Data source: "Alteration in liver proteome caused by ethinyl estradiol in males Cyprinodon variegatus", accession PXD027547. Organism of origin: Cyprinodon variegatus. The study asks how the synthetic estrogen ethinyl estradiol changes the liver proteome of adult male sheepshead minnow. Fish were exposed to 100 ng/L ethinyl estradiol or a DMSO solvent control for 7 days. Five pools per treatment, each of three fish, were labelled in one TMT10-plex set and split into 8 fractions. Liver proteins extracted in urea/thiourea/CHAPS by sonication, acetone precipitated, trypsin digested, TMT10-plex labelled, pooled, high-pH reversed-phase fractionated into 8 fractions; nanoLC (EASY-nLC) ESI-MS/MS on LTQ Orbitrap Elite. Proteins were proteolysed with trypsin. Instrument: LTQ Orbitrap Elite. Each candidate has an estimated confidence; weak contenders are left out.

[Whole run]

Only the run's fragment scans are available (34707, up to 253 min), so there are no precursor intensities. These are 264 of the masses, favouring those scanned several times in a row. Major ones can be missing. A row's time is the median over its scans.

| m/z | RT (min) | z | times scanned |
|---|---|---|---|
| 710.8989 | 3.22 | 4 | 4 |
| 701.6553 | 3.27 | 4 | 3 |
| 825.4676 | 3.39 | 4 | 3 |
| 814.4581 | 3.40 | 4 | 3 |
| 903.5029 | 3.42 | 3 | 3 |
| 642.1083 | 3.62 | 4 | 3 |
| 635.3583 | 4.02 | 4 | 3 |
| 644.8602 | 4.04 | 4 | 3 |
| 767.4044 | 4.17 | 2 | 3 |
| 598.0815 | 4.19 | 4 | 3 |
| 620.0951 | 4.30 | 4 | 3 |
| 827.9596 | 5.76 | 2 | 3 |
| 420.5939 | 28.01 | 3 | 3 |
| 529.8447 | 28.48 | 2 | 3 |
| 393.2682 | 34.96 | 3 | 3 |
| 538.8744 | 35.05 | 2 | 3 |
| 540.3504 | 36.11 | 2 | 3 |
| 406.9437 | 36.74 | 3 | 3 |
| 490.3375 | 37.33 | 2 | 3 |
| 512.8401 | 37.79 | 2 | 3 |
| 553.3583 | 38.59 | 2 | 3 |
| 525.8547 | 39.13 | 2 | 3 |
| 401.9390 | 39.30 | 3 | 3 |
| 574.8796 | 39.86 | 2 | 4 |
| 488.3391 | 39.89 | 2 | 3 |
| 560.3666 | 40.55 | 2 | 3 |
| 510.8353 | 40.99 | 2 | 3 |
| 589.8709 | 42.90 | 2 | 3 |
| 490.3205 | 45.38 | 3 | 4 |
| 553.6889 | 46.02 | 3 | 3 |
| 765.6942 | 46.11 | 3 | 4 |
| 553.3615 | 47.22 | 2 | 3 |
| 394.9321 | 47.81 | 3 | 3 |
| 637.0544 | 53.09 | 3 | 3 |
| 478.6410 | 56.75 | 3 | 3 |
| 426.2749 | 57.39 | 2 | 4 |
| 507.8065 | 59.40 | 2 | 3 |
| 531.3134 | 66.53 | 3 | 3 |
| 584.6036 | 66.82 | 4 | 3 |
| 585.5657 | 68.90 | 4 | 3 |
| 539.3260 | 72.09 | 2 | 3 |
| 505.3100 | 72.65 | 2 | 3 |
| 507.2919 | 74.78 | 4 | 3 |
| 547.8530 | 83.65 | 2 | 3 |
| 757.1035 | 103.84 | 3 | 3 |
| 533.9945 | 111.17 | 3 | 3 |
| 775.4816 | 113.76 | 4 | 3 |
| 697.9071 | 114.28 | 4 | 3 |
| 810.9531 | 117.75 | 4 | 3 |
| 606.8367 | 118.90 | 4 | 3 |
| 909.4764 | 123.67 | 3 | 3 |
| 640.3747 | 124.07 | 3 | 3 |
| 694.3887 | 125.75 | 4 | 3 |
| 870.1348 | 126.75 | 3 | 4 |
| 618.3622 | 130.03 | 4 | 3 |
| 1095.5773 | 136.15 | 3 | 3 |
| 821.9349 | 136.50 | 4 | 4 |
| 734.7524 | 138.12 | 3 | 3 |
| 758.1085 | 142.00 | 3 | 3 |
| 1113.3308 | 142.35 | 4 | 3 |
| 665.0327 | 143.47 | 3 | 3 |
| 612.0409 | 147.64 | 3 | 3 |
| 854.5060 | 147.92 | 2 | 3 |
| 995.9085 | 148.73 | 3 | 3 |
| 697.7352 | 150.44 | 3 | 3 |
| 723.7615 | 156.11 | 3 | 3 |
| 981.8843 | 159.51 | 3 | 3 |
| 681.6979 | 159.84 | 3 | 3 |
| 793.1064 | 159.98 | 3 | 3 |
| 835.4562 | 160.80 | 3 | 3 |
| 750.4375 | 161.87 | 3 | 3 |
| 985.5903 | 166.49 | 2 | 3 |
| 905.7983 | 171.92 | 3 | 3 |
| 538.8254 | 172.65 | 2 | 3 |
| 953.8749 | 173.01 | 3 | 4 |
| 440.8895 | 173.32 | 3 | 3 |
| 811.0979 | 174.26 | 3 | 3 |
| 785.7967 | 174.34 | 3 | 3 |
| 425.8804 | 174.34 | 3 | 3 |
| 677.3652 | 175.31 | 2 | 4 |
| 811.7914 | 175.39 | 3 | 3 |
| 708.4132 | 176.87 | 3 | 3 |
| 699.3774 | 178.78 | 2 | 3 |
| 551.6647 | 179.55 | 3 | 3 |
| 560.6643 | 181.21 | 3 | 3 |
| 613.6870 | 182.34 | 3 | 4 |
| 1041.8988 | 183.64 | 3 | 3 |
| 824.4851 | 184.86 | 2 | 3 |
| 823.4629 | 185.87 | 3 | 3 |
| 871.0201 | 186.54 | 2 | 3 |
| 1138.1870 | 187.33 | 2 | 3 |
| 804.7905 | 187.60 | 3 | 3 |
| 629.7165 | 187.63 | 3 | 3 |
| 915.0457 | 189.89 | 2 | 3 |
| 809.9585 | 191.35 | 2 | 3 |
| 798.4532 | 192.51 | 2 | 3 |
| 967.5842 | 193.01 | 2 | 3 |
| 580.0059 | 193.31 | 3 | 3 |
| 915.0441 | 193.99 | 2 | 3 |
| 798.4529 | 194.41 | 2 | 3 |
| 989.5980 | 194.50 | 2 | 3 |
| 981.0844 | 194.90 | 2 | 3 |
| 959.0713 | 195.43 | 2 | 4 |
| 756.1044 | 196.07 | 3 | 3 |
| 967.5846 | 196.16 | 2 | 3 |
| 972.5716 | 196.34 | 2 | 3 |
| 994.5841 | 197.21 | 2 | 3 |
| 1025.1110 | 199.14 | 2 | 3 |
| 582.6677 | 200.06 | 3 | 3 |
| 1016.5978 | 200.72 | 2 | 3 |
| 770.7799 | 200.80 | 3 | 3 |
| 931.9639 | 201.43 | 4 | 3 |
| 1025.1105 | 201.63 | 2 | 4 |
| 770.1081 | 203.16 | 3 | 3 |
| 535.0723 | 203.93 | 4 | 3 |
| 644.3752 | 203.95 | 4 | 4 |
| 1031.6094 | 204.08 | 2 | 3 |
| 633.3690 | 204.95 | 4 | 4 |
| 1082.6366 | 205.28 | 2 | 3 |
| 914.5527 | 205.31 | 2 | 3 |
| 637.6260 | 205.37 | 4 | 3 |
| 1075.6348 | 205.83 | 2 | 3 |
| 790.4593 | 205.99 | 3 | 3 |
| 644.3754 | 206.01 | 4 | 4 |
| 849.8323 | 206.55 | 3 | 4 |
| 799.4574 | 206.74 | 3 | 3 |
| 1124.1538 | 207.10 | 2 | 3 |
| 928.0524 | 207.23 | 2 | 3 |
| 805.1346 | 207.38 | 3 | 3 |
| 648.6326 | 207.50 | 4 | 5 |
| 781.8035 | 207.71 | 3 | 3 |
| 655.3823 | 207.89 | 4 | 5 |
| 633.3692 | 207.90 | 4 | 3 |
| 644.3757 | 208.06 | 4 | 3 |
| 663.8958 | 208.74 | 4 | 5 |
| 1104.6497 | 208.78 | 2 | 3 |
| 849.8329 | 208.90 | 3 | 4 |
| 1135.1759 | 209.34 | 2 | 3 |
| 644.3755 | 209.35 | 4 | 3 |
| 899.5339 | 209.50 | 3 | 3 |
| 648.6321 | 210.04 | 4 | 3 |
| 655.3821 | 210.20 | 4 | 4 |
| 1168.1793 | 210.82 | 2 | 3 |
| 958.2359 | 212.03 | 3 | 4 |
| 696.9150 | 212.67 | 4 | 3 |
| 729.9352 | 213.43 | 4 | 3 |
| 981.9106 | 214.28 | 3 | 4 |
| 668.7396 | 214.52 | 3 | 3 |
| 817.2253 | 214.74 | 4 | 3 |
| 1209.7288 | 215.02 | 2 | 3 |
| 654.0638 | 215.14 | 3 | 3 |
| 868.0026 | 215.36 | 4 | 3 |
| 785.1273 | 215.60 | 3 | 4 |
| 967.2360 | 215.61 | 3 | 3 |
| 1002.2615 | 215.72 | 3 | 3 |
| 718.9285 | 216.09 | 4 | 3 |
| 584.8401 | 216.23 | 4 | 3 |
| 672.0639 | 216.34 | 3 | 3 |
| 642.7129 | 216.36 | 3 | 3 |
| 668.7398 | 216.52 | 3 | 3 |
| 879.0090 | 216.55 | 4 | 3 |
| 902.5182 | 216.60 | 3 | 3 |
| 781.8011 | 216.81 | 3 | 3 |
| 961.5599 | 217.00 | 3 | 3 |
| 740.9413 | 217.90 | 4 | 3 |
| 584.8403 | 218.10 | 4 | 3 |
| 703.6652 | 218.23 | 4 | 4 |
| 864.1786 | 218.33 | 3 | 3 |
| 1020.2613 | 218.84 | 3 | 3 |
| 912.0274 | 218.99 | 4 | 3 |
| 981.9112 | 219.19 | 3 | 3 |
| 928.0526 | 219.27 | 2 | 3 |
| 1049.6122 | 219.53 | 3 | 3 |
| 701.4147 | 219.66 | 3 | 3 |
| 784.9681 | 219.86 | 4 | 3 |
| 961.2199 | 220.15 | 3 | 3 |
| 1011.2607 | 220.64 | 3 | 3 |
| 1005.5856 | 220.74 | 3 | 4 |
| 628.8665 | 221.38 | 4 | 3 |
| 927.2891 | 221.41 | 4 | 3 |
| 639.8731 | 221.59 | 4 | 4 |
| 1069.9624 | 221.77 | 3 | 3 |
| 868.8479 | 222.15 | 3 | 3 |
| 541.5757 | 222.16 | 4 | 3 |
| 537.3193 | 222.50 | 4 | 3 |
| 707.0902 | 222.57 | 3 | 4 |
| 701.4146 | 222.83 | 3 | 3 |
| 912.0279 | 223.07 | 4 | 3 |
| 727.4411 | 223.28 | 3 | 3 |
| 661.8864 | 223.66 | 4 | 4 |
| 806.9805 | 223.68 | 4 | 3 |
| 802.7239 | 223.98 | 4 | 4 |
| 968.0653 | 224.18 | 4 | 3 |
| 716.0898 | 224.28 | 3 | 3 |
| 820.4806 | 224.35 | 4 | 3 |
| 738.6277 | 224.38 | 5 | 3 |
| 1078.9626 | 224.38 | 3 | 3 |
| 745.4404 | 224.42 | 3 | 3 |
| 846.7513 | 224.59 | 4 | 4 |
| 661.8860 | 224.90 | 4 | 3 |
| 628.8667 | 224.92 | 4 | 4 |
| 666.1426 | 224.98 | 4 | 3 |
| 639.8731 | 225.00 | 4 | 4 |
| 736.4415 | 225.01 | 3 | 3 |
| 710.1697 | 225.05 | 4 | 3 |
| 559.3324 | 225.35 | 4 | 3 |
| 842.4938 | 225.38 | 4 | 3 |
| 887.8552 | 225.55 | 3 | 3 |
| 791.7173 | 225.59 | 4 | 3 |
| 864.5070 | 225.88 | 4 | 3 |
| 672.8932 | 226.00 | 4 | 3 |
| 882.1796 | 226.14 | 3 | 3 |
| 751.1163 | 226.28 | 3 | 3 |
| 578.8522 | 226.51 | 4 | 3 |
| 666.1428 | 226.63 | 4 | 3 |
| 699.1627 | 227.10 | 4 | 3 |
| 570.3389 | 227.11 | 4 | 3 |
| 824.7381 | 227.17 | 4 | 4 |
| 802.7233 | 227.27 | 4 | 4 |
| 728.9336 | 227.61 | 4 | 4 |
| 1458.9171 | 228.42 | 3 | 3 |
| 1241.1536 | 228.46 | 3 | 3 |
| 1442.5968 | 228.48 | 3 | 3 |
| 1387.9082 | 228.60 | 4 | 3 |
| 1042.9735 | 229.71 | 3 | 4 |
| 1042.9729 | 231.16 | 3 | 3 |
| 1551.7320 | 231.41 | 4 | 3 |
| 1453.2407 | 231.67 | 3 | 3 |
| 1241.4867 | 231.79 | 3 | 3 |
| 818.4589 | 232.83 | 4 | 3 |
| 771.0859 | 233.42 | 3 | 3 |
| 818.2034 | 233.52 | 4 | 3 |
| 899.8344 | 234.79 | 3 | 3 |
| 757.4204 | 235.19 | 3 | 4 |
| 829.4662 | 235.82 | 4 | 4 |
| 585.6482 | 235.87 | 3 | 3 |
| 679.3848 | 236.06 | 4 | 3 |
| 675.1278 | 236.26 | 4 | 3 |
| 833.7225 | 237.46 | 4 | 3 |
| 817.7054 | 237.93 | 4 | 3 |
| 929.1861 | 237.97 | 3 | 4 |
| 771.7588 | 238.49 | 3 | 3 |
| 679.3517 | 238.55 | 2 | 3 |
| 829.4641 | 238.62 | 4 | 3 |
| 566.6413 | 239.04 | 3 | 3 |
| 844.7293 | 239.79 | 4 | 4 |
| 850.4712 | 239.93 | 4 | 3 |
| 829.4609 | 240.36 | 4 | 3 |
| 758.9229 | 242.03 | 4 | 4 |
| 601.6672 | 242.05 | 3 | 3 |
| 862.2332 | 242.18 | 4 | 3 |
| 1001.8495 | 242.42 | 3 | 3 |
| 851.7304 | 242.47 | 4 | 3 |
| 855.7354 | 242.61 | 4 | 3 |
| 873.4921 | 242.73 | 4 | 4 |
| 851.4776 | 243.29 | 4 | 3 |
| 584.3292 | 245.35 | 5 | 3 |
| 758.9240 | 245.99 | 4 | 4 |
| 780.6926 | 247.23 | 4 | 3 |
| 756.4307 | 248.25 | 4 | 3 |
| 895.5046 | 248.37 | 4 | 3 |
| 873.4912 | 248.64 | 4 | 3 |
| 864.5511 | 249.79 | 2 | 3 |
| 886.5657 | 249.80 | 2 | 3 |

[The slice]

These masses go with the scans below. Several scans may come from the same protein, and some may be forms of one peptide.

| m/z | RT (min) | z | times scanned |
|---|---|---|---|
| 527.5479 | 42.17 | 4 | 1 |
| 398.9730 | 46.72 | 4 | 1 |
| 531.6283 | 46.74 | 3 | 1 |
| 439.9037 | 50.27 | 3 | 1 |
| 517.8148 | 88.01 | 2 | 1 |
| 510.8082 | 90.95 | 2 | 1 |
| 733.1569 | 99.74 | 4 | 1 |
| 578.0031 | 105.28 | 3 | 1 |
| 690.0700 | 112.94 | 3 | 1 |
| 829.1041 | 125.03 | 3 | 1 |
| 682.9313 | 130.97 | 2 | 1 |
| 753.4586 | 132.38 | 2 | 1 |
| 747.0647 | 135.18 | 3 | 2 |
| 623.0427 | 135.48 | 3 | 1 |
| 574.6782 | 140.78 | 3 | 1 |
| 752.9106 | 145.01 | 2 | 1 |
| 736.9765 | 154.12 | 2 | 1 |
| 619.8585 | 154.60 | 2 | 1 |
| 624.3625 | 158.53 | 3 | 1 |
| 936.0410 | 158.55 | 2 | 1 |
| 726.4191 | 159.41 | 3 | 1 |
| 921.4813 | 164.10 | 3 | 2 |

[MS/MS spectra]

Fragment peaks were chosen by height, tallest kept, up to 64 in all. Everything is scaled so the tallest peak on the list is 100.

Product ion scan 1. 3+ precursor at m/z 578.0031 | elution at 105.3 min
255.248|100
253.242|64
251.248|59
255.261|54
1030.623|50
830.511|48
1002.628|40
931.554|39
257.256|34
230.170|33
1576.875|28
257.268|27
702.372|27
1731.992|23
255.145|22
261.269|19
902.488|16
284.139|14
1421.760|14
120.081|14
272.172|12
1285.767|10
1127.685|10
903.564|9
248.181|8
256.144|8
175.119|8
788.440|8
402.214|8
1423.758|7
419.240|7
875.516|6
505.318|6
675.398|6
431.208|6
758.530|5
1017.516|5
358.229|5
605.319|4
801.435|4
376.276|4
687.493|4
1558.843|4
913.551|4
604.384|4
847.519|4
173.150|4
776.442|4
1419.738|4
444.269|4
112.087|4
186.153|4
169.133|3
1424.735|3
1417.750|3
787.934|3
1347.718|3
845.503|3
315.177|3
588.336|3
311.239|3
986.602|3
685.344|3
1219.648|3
Proposed peptide: (tmt)-QK(tmt)DTVPWFPR (99%)
Source protein: Phenylalanine-4-hydroxylase (A0A3Q2D4E9)
Ion assignments:
- y1, 175.119
- y2, 272.172
- y3, 419.240
- y4, 605.319
- y5, 702.372
- y6, 801.435
- y7, 902.488
- y8, 1017.516
- b1, 358.229
- b3, 830.511
- b4, 931.554
- b5, 1030.623
- b6, 1127.685
- y2-17, 255.145
- y3-17, 402.214
- y5-17, 685.344
- b4-18, 913.551
- a2, 687.493
- a4, 903.564
- a5, 1002.628
- precursor, 1731.992
- internal PWF, 431.208
- imm. R-17, 112.087
- imm. F, 120.081
- whole tag, 230.170

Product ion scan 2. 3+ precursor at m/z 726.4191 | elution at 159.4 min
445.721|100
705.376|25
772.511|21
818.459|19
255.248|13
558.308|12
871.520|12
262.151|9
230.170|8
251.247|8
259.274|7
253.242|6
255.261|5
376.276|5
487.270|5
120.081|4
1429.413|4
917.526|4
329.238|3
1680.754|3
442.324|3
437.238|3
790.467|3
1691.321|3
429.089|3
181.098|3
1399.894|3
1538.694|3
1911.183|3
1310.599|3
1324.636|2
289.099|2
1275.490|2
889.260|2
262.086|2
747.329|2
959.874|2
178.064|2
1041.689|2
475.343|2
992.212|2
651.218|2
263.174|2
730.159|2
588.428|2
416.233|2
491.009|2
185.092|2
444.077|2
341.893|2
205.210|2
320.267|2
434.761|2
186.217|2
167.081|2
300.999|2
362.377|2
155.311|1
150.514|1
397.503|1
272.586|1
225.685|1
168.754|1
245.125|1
Proposed peptide: (tmt)-DAAAFLVTC(cam)QVPSLVK(tmt) (99%)
Source protein: Clustered mitochondria protein homolog (A0A3Q2E707)
Ion assignments:
- y1, 376.276
- y2, 475.343
- y3, 588.428
- y5, 772.511
- b2, 416.233
- b3, 487.270
- b4, 558.308
- b5, 705.376
- b6, 818.459
- b7, 917.526
- a6, 790.467
- imm. F, 120.081
- whole tag, 230.170

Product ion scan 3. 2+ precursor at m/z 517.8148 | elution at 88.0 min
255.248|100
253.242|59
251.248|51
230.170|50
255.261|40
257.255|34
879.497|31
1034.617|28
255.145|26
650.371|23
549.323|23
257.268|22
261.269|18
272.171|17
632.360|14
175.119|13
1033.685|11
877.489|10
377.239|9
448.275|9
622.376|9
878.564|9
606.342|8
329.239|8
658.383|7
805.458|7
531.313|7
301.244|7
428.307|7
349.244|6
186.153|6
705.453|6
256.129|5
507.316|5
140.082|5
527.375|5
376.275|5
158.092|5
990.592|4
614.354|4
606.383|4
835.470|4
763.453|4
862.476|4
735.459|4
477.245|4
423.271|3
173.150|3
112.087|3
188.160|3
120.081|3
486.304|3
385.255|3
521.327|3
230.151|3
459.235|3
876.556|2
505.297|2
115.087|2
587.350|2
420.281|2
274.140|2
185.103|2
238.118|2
Proposed peptide: (tmt)-FATTIPR (99%)
Source protein: Phenylalanine-4-hydroxylase (A0A3Q2D4E9)
Ion assignments:
- y1, 175.119
- y2, 272.171
- y3, 385.255
- y4, 486.304
- y5, 587.350
- y6, 658.383
- b1, 377.239
- b2, 448.275
- b3, 549.323
- b4, 650.371
- b5, 763.453
- y1-17, 158.092
- y2-17, 255.145
- b3-18, 531.313
- b4-18, 632.360
- a1, 349.244
- a2, 420.281
- a3, 521.327
- a4, 622.376
- a5, 735.459
- precursor, 1034.617
- internal ATT-18, 256.129
- internal ATT, 274.140
- imm. R-17, 112.087
- imm. F, 120.081
- whole tag, 230.170

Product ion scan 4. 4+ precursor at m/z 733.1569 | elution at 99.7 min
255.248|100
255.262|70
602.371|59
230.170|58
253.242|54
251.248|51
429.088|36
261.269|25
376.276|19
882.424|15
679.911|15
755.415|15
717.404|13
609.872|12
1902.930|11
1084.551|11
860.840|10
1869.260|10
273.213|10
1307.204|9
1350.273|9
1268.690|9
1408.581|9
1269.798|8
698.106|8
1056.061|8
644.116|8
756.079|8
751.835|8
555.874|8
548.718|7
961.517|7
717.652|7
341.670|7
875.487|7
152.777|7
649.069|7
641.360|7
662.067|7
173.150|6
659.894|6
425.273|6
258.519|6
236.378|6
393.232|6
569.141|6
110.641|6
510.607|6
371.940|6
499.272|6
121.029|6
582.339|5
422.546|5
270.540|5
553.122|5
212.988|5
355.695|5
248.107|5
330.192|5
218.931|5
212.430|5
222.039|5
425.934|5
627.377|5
Proposed peptide: (tmt)-YC(cam)LTDK(tmt)PQM(ox)K(tmt)PFDPEK(tmt) (99%)
Source protein: Phenylalanine-4-hydroxylase (A0A3Q2D4E9)
Ion assignments:
- y1, 376.276
- y3, 602.371
- y4, 717.404
- y6, 961.517
- y7(2+), 659.894
- y13(3+), 755.415
- b1, 393.232
- b5, 882.424
- whole tag, 230.170

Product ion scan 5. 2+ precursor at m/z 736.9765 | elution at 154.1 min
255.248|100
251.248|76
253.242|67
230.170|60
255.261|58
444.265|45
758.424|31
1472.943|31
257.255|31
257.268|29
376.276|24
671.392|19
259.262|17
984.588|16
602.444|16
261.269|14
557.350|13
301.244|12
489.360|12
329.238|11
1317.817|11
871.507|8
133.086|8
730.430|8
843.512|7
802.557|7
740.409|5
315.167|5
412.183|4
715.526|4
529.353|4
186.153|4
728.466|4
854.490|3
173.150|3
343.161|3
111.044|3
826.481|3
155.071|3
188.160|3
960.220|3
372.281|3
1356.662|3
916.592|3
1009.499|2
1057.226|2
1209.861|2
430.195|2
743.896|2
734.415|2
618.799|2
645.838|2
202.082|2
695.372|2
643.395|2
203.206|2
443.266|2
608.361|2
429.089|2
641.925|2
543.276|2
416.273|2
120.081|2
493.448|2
Proposed peptide: (tmt)-VDLNSILLK(tmt) (99%)
Source protein: Ribonuclease T2 (A0A3Q2DBH5)
Ion assignments:
- y1, 376.276
- y2, 489.360
- y3, 602.444
- y4, 715.526
- y5, 802.557
- b1, 329.238
- b2, 444.265
- b3, 557.350
- b4, 671.392
- b5, 758.424
- b6, 871.507
- b7, 984.588
- b5-18, 740.409
- b6-17, 854.490
- a1, 301.244
- a2, 416.273
- a3, 529.353
- a4, 643.395
- a5, 730.430
- a6, 843.512
- precursor-17(2+), 728.466
- precursor, 1472.943
- internal LNS, 315.167
- internal DLN, 343.161
- internal DLNS, 430.195
- whole tag, 230.170

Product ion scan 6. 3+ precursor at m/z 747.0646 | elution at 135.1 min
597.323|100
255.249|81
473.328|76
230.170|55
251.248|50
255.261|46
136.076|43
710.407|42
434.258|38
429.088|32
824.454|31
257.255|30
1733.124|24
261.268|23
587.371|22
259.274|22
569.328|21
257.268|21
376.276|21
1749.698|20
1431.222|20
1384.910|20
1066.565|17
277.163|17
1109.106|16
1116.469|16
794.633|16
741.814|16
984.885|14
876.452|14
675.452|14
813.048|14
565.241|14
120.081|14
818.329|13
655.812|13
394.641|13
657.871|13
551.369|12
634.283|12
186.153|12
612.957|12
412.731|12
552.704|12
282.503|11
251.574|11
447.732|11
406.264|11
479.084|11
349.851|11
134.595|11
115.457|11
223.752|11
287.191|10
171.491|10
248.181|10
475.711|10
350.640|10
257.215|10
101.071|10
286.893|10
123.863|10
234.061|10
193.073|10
Proposed peptide: (tmt)-GFYLNQSTTYTFNPK(tmt) (99%)
Source protein: Clustered mitochondria protein homolog (A0A3Q2E707)
Ion assignments:
- y1, 376.276
- y2, 473.328
- y3, 587.371
- b1, 287.191
- b2, 434.258
- b3, 597.323
- b4, 710.407
- b5, 824.454
- a2, 406.264
- a3, 569.328
- imm. Q, 101.071
- imm. F, 120.081
- imm. Y, 136.076
- whole tag, 230.170

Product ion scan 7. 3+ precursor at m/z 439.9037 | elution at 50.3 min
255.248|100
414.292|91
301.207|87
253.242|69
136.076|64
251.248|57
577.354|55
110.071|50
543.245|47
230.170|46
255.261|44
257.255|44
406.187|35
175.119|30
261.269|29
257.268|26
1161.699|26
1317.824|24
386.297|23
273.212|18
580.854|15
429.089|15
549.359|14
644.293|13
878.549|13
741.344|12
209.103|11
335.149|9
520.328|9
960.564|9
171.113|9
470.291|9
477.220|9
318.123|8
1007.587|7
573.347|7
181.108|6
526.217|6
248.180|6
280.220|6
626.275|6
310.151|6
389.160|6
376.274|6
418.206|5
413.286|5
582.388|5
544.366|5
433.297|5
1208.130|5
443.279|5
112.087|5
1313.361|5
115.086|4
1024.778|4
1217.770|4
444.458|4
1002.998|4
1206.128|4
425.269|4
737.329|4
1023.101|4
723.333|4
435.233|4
Proposed peptide: (tmt)-ALYPTHAC(cam)R (99%)
Source protein: Phenylalanine-4-hydroxylase (A0A3Q2D4E9)
Ion assignments:
- y1, 175.119
- y2, 335.149
- y3, 406.187
- y4, 543.245
- y5, 644.293
- y6, 741.344
- b1, 301.207
- b2, 414.292
- b3, 577.354
- y2-17, 318.123
- y3-17, 389.160
- y4-17, 526.217
- y6-18, 723.333
- a1, 273.212
- a2, 386.297
- a3, 549.359
- internal HA-28, 181.108
- internal HA, 209.103
- internal THA, 310.151
- imm. H, 110.071
- imm. R-17, 112.087
- imm. Y, 136.076
- whole tag, 230.170

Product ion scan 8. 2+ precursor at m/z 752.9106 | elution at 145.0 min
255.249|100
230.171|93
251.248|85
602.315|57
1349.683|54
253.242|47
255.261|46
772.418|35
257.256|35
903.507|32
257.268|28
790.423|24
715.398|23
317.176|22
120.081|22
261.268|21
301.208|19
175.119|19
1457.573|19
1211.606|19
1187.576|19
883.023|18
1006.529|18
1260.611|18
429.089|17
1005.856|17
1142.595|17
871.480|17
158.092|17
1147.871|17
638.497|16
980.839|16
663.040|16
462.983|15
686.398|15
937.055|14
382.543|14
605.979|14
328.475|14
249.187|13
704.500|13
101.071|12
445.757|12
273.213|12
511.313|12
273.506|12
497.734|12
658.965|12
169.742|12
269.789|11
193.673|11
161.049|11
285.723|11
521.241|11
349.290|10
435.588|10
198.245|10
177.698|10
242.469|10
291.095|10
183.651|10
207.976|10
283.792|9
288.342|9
Proposed peptide: (tmt)-AWDIGVLSMQR (99%)
Source protein: peptidylprolyl isomerase (A0A3Q2CRC5)
Ion assignments:
- y1, 175.119
- y7, 790.423
- y8, 903.507
- b1, 301.208
- b3, 602.315
- b4, 715.398
- b5, 772.418
- b6, 871.480
- y1-17, 158.092
- y10-17, 1187.576
- a1, 273.213
- imm. Q, 101.071
- whole tag, 230.171

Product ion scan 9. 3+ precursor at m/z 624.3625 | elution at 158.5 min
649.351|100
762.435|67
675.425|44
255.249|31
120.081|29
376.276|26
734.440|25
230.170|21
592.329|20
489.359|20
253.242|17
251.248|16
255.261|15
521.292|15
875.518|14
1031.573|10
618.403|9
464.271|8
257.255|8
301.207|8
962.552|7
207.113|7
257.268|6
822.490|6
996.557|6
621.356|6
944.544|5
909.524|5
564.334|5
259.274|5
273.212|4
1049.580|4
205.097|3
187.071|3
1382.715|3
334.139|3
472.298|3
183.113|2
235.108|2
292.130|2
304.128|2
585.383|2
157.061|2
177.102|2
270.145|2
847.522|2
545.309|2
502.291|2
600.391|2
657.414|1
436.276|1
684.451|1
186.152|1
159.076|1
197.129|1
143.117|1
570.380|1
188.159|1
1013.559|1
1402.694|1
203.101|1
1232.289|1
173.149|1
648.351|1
Proposed peptide: (tmt)-AYGAGLLSSFGELK(tmt) (99%)
Source protein: Phenylalanine-4-hydroxylase (A0A3Q2D4E9)
Ion assignments:
- y1, 376.276
- y2, 489.359
- y3, 618.403
- y4, 675.425
- y5, 822.490
- y6, 909.524
- y7, 996.557
- b1, 301.207
- b2, 464.271
- b3, 521.292
- b4, 592.329
- b5, 649.351
- b6, 762.435
- b7, 875.518
- b8, 962.552
- b9, 1049.580
- b12, 1382.715
- y3-18, 600.391
- y4-18, 657.414
- b8-18, 944.544
- b9-18, 1031.573
- a1, 273.212
- a2, 436.276
- a4, 564.334
- a5, 621.356
- a6, 734.440
- a7, 847.522
- internal GE-28, 159.076
- internal FG-28, 177.102
- internal GE, 187.071
- internal FG, 205.097
- internal SF-28, 207.113
- internal SF, 235.108
- internal YGA, 292.130
- internal FGE, 334.139
- imm. F, 120.081
- whole tag, 230.170

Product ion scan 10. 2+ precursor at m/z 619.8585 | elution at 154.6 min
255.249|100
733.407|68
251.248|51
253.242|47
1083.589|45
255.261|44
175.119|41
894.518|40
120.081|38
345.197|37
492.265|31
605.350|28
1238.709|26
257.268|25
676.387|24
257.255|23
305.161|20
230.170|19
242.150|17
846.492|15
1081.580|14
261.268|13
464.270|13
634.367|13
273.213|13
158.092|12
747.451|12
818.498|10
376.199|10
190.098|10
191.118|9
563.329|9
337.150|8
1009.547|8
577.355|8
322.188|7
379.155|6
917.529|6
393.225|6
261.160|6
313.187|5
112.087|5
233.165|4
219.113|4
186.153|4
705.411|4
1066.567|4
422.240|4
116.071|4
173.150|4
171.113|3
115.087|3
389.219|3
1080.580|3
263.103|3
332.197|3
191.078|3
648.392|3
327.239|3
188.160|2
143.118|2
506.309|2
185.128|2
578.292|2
Proposed peptide: (tmt)-DFLAGLAFR (99%)
Source protein: Phenylalanine-4-hydroxylase (A0A3Q2D4E9)
Ion assignments:
- y1, 175.119
- y2, 322.188
- y3, 393.225
- y4, 506.309
- y5, 563.329
- y6, 634.367
- y7, 747.451
- y8, 894.518
- b1, 345.197
- b2, 492.265
- b3, 605.350
- b4, 676.387
- b5, 733.407
- b6, 846.492
- b7, 917.529
- y1-17, 158.092
- y2-17, 305.161
- y3-17, 376.199
- a2, 464.270
- a3, 577.355
- a4, 648.392
- a5, 705.411
- a6, 818.498
- precursor, 1238.709
- internal GL-28, 143.118
- internal GL, 171.113
- internal LA, 185.128
- internal AF-28, 191.118
- internal AF, 219.113
- internal FL-28, 233.165
- internal LAG, 242.150
- internal FL, 261.160
- internal AGLA, 313.187
- internal FLA, 332.197
- internal FLAG, 389.219
- imm. R-17, 112.087
- imm. F, 120.081
- whole tag, 230.170

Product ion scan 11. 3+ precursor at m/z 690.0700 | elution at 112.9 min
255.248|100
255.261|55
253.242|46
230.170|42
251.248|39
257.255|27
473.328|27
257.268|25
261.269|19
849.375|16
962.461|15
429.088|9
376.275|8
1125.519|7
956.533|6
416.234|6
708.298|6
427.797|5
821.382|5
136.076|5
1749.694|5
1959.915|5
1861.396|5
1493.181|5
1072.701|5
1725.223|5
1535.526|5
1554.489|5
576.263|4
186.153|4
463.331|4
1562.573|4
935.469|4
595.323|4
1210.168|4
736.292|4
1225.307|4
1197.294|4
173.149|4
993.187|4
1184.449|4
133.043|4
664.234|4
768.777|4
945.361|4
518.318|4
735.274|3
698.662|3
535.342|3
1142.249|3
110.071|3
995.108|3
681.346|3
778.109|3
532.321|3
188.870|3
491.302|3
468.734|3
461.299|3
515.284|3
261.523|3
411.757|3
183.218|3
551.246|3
Proposed peptide: (tmt)-GEC(cam)C(cam)LLYLK(tmt)PK(tmt) (90%)
Source protein: peptidylprolyl isomerase (A0A3Q2CRC5)
Ion assignments:
- y1, 376.275
- y2, 473.328
- b2, 416.234
- b3, 576.263
- b4, 736.292
- b5, 849.375
- b6, 962.461
- b7, 1125.519
- a4, 708.298
- a5, 821.382
- imm. C(cam), 133.043
- imm. Y, 136.076
- whole tag, 230.170

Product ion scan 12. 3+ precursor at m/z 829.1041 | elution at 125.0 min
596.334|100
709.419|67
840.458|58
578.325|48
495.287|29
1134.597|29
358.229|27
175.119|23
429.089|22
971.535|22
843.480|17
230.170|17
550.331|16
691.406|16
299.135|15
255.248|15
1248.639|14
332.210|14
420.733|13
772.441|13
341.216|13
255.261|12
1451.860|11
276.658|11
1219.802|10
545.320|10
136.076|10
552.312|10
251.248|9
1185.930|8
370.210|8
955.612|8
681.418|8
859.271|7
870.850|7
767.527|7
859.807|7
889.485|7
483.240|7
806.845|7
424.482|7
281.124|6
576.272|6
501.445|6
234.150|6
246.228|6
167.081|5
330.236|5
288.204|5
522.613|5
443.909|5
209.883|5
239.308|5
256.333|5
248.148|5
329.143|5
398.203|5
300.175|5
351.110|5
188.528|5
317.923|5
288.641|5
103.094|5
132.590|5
Proposed peptide: (tmt)-QHTIMPSNVNYQANIWALR (99%)
Source protein: S-methyl-5'-thioadenosine phosphorylase (MTAP, A0A3Q2G5P3)
Ion assignments:
- y1, 175.119
- y2, 288.204
- y4, 545.320
- y6, 772.441
- y7, 843.480
- y8, 971.535
- y9, 1134.597
- y10, 1248.639
- b1, 358.229
- b2, 495.287
- b2(2+), 248.148
- b3, 596.334
- b4, 709.419
- b5, 840.458
- b5(2+), 420.733
- b3-18, 578.325
- b4-18, 691.406
- a1, 330.236
- internal PSN-18, 281.124
- internal PSN, 299.135
- internal PSNV, 398.203
- internal HTIM, 483.240
- imm. Y, 136.076
- whole tag, 230.170

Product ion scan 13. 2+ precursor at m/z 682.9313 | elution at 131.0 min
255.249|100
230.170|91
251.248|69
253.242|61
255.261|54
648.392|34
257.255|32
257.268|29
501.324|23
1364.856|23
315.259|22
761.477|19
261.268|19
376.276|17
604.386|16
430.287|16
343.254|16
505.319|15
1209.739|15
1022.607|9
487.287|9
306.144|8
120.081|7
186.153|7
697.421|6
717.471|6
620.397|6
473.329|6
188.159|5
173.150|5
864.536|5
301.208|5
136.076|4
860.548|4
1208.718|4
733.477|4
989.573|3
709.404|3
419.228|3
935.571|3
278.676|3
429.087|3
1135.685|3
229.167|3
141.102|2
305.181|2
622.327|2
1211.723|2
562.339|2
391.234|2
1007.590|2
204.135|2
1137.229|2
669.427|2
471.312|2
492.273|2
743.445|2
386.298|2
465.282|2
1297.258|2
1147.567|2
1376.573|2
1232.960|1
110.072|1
Proposed peptide: (tmt)-ISAFIVEK(tmt) (99%)
Source protein: Acyl-CoA dehydrogenase family, member 9 (A0A3Q2FE25)
Ion assignments:
- y1, 376.276
- y2, 505.319
- y3, 604.386
- y4, 717.471
- y5, 864.536
- y6, 935.571
- y7, 1022.607
- b1, 343.254
- b2, 430.287
- b3, 501.324
- b4, 648.392
- b5, 761.477
- b6, 860.548
- a1, 315.259
- a3, 473.329
- a4, 620.397
- a5, 733.477
- precursor, 1364.856
- internal SAF, 306.144
- internal SAFI, 419.228
- imm. F, 120.081
- whole tag, 230.170

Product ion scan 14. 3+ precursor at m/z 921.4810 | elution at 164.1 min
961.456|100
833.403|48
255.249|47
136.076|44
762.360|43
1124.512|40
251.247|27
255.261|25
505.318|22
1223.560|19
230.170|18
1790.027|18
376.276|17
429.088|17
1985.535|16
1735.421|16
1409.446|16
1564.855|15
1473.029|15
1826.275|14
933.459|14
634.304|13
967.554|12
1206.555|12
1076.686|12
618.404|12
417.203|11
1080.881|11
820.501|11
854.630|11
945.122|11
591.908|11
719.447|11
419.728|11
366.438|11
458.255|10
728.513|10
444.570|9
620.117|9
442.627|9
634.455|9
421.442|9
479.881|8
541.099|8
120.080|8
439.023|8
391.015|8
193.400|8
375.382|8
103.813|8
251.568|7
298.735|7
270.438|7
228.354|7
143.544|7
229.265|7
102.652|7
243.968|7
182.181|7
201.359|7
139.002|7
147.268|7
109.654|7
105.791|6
Proposed peptide: no confident match

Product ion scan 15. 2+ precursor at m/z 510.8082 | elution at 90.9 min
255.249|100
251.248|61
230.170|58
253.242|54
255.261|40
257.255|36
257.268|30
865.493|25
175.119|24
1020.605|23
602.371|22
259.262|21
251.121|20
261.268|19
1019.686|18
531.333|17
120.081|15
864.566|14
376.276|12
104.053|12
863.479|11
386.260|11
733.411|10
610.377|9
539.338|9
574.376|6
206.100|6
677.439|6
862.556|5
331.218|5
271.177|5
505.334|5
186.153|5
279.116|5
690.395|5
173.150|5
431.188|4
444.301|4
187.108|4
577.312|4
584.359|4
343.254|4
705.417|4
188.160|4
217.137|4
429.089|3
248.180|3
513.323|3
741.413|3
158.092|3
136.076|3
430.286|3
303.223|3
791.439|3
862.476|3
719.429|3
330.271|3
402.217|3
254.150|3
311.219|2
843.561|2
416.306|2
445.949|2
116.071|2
Proposed peptide: (tmt)-TLSAMIR (98%)
Source protein: 2'-deoxynucleoside 5'-phosphate N-hydrolase 1 (DNPH1, A0A3Q2CQ07)
Ion assignments:
- y1, 175.119
- y5, 577.312
- y6, 690.395
- b1, 331.218
- b2, 444.301
- b3, 531.333
- b4, 602.371
- b5, 733.411
- y1-17, 158.092
- y2-17, 271.177
- y3-17, 402.217
- b3-18, 513.323
- b4-18, 584.359
- a1, 303.223
- a2, 416.306
- a4, 574.376
- a5, 705.417
- precursor, 1020.605
- imm. M, 104.053
- whole tag, 230.170

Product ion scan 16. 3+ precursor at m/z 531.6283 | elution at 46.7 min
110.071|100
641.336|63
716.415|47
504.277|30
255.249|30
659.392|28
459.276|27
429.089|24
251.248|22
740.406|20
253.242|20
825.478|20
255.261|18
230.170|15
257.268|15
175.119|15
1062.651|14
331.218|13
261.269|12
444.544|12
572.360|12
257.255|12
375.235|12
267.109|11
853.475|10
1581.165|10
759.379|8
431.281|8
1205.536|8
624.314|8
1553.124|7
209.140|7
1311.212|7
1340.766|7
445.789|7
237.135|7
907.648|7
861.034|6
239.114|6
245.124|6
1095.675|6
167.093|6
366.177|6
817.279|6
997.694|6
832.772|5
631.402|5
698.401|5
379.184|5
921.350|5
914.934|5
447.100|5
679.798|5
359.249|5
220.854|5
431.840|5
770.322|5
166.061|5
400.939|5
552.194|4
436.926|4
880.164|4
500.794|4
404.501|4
Proposed peptide: (tmt)-TQISGHVHELSR (99%)
Source protein: Phenylalanine-4-hydroxylase (A0A3Q2D4E9)
Ion assignments:
- y1, 175.119
- y3, 375.235
- y4, 504.277
- y5, 641.336
- y6, 740.406
- b1, 331.218
- b2, 459.276
- b3, 572.360
- b4, 659.392
- b5, 716.415
- b6, 853.475
- y2-17, 245.124
- y5-17, 624.314
- b5-18, 698.401
- a2, 431.281
- a4, 631.402
- a6, 825.478
- internal HV-28, 209.140
- internal HV, 237.135
- internal HE-28, 239.114
- internal HE, 267.109
- internal VHE, 366.177
- imm. H, 110.071
- whole tag, 230.170

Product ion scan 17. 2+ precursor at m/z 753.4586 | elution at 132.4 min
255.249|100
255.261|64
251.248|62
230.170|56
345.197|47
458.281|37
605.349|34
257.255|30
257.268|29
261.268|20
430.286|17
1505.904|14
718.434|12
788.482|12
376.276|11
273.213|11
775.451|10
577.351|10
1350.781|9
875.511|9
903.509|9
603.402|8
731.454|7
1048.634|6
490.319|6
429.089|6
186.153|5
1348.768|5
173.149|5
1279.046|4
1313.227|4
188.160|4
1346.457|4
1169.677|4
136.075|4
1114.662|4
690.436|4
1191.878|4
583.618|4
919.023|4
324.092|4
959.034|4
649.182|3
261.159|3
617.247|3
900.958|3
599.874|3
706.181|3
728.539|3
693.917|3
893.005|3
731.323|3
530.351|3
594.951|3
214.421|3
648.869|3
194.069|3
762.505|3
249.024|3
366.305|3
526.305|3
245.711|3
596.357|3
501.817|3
Proposed peptide: (tmt)-DLFLGQINK(tmt) (99%)
Source protein: Acyl-CoA dehydrogenase family, member 9 (A0A3Q2FE25)
Ion assignments:
- y1, 376.276
- y2, 490.319
- y3, 603.402
- y4, 731.454
- y5, 788.482
- y7, 1048.634
- b1, 345.197
- b2, 458.281
- b3, 605.349
- b4, 718.434
- b5, 775.451
- b6, 903.509
- a2, 430.286
- a3, 577.351
- a4, 690.436
- precursor, 1505.904
- whole tag, 230.170

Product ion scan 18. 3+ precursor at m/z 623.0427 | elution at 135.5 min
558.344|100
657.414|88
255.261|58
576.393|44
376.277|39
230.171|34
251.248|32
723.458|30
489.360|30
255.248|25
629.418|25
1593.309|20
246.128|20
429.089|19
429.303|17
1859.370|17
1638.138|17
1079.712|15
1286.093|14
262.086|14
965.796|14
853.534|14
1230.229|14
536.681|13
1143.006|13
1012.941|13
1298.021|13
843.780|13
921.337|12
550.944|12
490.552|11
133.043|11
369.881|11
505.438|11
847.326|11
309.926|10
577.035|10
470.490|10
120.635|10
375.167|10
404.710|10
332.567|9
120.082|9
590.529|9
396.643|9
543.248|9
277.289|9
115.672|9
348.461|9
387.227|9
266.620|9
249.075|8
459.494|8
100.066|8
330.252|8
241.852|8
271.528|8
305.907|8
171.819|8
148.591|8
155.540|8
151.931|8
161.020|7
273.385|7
Proposed peptide: K(tmt)AEVITC(cam)LFSLK(tmt) (95%)
Source protein: Phenylalanine-4-hydroxylase (A0A3Q2D4E9)
Ion assignments:
- y1, 376.277
- y2, 489.360
- y3, 576.393
- y4, 723.458
- b2, 429.303
- b3, 558.344
- b4, 657.414
- b6-18, 853.534
- a4, 629.418
- internal ITC(cam), 375.167
- imm. F, 120.082
- imm. C(cam), 133.043
- whole tag, 230.171

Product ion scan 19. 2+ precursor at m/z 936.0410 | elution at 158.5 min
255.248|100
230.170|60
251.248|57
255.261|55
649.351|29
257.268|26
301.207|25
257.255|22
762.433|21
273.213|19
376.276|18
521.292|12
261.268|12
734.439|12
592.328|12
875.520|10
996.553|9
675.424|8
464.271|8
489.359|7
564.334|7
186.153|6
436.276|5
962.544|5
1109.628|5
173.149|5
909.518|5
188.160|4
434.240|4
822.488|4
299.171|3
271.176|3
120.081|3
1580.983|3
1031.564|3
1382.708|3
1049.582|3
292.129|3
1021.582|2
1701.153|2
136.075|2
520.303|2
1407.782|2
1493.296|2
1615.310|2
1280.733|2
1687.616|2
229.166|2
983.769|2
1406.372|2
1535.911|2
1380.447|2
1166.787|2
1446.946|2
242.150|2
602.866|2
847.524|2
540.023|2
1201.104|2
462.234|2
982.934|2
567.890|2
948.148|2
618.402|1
The same neutral mass as scan 9, at another charge and at about the same time. Recurring here: that scan's b12, y1, y2, y3, y4, y5, y6 and y7.
Proposed peptide: (tmt)-AYGAGLLSSFGELK(tmt) (99%)
Source protein: Phenylalanine-4-hydroxylase (A0A3Q2D4E9)
Ion assignments:
- y1, 376.276
- y2, 489.359
- y3, 618.402
- y4, 675.424
- y5, 822.488
- y6, 909.518
- y7, 996.553
- b1, 301.207
- b2, 464.271
- b3, 521.292
- b4, 592.328
- b5, 649.351
- b6, 762.433
- b7, 875.520
- b8, 962.544
- b9, 1049.582
- b12, 1382.708
- y9-18(2+), 602.866
- b9-18, 1031.564
- a1, 273.213
- a2, 436.276
- a4, 564.334
- a6, 734.439
- a7, 847.524
- a9, 1021.582
- internal AGL, 242.150
- internal YGA, 292.129
- internal GAGL, 299.171
- imm. F, 120.081
- imm. Y, 136.075
- whole tag, 230.170

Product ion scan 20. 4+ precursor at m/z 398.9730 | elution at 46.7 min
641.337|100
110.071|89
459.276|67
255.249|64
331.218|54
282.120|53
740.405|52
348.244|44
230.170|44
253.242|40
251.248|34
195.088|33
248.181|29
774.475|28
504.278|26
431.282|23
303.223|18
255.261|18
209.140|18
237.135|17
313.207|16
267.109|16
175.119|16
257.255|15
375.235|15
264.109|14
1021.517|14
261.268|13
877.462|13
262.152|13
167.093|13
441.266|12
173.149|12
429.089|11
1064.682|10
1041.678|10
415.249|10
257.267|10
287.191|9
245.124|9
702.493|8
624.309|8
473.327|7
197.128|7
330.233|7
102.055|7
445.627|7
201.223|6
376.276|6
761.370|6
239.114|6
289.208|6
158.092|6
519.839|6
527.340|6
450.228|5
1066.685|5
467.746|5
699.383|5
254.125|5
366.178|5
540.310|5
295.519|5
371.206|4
The same neutral mass as scan 16, in a different charge state and at about the same time. The peaks in common include scan 16's b1, b2, y1, y3, y4, y5 and y6.
Proposed peptide: (tmt)-TQISGHVHELSR (99%)
Source protein: Phenylalanine-4-hydroxylase (A0A3Q2D4E9)
Ion assignments:
- y1, 175.119
- y2, 262.152
- y3, 375.235
- y4, 504.278
- y5, 641.337
- y6, 740.405
- y7, 877.462
- y8(2+), 467.746
- y9, 1021.517
- b1, 331.218
- b2, 459.276
- y1-17, 158.092
- y2-17, 245.124
- y5-17, 624.309
- b2-18, 441.266
- b5-17, 699.383
- a1, 303.223
- a2, 431.282
- internal GH-28, 167.093
- internal GH, 195.088
- internal HV-28, 209.140
- internal HV, 237.135
- internal HE-28, 239.114
- internal SGH-18, 264.109
- internal HE, 267.109
- internal SGH, 282.120
- internal VHE, 366.178
- imm. E, 102.055
- imm. H, 110.071
- whole tag, 230.170

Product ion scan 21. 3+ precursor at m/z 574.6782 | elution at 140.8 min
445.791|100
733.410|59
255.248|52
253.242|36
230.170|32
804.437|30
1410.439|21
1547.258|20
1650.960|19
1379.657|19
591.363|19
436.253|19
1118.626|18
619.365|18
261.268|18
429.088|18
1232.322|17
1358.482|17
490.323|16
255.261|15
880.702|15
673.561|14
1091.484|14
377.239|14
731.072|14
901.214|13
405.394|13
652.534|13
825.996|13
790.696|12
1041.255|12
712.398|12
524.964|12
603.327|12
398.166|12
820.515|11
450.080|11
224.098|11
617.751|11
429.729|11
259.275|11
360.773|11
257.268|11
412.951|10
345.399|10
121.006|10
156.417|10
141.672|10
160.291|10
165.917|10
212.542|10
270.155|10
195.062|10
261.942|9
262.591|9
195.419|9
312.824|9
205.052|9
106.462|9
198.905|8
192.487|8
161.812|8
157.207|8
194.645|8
Proposed peptide: (tmt)-FLENALTINTK(tmt) (90%)
Source protein: Clustered mitochondria protein homolog (A0A3Q2E707)
Ion assignments:
- y3, 591.363
- b1, 377.239
- b2, 490.323
- b3, 619.365
- b4, 733.410
- whole tag, 230.170

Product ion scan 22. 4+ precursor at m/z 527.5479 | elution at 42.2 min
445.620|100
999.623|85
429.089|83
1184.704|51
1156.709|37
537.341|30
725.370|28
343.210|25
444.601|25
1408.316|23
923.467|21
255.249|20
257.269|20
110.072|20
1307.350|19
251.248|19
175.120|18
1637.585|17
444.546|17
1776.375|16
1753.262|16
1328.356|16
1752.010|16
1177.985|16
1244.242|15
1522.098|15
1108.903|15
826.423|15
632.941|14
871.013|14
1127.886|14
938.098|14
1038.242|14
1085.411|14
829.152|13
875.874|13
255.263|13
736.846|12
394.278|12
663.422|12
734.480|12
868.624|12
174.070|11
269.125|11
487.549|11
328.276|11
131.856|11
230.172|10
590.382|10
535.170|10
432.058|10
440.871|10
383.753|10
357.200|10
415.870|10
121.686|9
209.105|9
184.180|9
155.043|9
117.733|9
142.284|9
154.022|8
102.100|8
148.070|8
Proposed peptide: (tmt)-K(tmt)VTPDGQPTSSAHPAR (90%)
Source protein: H/ACA ribonucleoprotein complex subunit 3 (A0A3Q2D449)
Ion assignments:
- y1, 175.120
- y3, 343.210
- y7, 725.370
- y8, 826.423
- y9, 923.467
- b3(2+), 394.278
- b5, 999.623
- b7, 1184.704
- a7, 1156.709
- imm. H, 110.072
- whole tag, 230.172

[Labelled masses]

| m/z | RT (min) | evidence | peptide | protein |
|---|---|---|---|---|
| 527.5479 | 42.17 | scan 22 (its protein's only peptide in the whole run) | (tmt)-K(tmt)VTPDGQPTSSAHPAR | H/ACA ribonucleoprotein complex subunit 3 (A0A3Q2D449) (rests on one peptide) |
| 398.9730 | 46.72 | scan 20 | (tmt)-TQISGHVHELSR | Phenylalanine-4-hydroxylase (A0A3Q2D4E9) |
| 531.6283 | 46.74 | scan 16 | (tmt)-TQISGHVHELSR | Phenylalanine-4-hydroxylase (A0A3Q2D4E9) |
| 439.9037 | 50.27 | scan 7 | (tmt)-ALYPTHAC(cam)R | Phenylalanine-4-hydroxylase (A0A3Q2D4E9) |
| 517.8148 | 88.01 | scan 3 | (tmt)-FATTIPR | Phenylalanine-4-hydroxylase (A0A3Q2D4E9) |
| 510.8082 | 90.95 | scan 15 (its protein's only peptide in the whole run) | (tmt)-TLSAMIR | DNPH1 (rests on one peptide) |
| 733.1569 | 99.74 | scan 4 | (tmt)-YC(cam)LTDK(tmt)PQM(ox)K(tmt)PFDPEK(tmt) | Phenylalanine-4-hydroxylase (A0A3Q2D4E9) |
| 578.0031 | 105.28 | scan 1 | (tmt)-QK(tmt)DTVPWFPR | Phenylalanine-4-hydroxylase (A0A3Q2D4E9) |
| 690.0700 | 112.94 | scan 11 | (tmt)-GEC(cam)C(cam)LLYLK(tmt)PK(tmt) | peptidylprolyl isomerase (A0A3Q2CRC5) |
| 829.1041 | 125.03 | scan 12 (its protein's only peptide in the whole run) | (tmt)-QHTIMPSNVNYQANIWALR | MTAP (rests on one peptide) |
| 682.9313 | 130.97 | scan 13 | (tmt)-ISAFIVEK(tmt) | Acyl-CoA dehydrogenase family, member 9 (A0A3Q2FE25) |
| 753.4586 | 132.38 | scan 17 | (tmt)-DLFLGQINK(tmt) | Acyl-CoA dehydrogenase family, member 9 (A0A3Q2FE25) |
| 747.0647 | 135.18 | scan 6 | (tmt)-GFYLNQSTTYTFNPK(tmt) | Clustered mitochondria protein homolog (A0A3Q2E707) |
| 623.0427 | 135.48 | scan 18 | K(tmt)AEVITC(cam)LFSLK(tmt) | Phenylalanine-4-hydroxylase (A0A3Q2D4E9) |
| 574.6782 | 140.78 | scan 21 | (tmt)-FLENALTINTK(tmt) | Clustered mitochondria protein homolog (A0A3Q2E707) |
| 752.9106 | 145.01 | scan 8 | (tmt)-AWDIGVLSMQR | peptidylprolyl isomerase (A0A3Q2CRC5) |
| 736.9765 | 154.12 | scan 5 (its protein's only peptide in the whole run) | (tmt)-VDLNSILLK(tmt) | Ribonuclease T2 (A0A3Q2DBH5) (rests on one peptide) |
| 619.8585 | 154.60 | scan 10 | (tmt)-DFLAGLAFR | Phenylalanine-4-hydroxylase (A0A3Q2D4E9) |
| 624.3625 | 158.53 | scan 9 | (tmt)-AYGAGLLSSFGELK(tmt) | Phenylalanine-4-hydroxylase (A0A3Q2D4E9) |
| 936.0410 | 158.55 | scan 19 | (tmt)-AYGAGLLSSFGELK(tmt) | Phenylalanine-4-hydroxylase (A0A3Q2D4E9) |
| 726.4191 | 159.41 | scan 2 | (tmt)-DAAAFLVTC(cam)QVPSLVK(tmt) | Clustered mitochondria protein homolog (A0A3Q2E707) |
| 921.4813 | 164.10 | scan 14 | unknown | - |

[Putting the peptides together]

- Scans 1, 3, 4, 7, 9, 10, 16, 18, 19 and 20: 8 peptides of Phenylalanine-4-hydroxylase (A0A3Q2D4E9). These scans cover residues 56-67, 125-136, 139-148, 221-229, 278-286, 367-396 and 427-433 of its 477 residues.
- Scans 2, 6 and 21: 3 peptides of Clustered mitochondria protein homolog (A0A3Q2E707). These scans cover residues 298-312, 842-857 and 1223-1233 of its 1387 residues.
- Scans 8 and 11: 2 peptides of peptidylprolyl isomerase (A0A3Q2CRC5). These scans cover residues 89-99 and 212-222 of its 455 residues.
- Scans 13 and 17: 2 peptides of Acyl-CoA dehydrogenase family, member 9 (A0A3Q2FE25). These scans cover residues 52-60 and 251-258 of its 590 residues.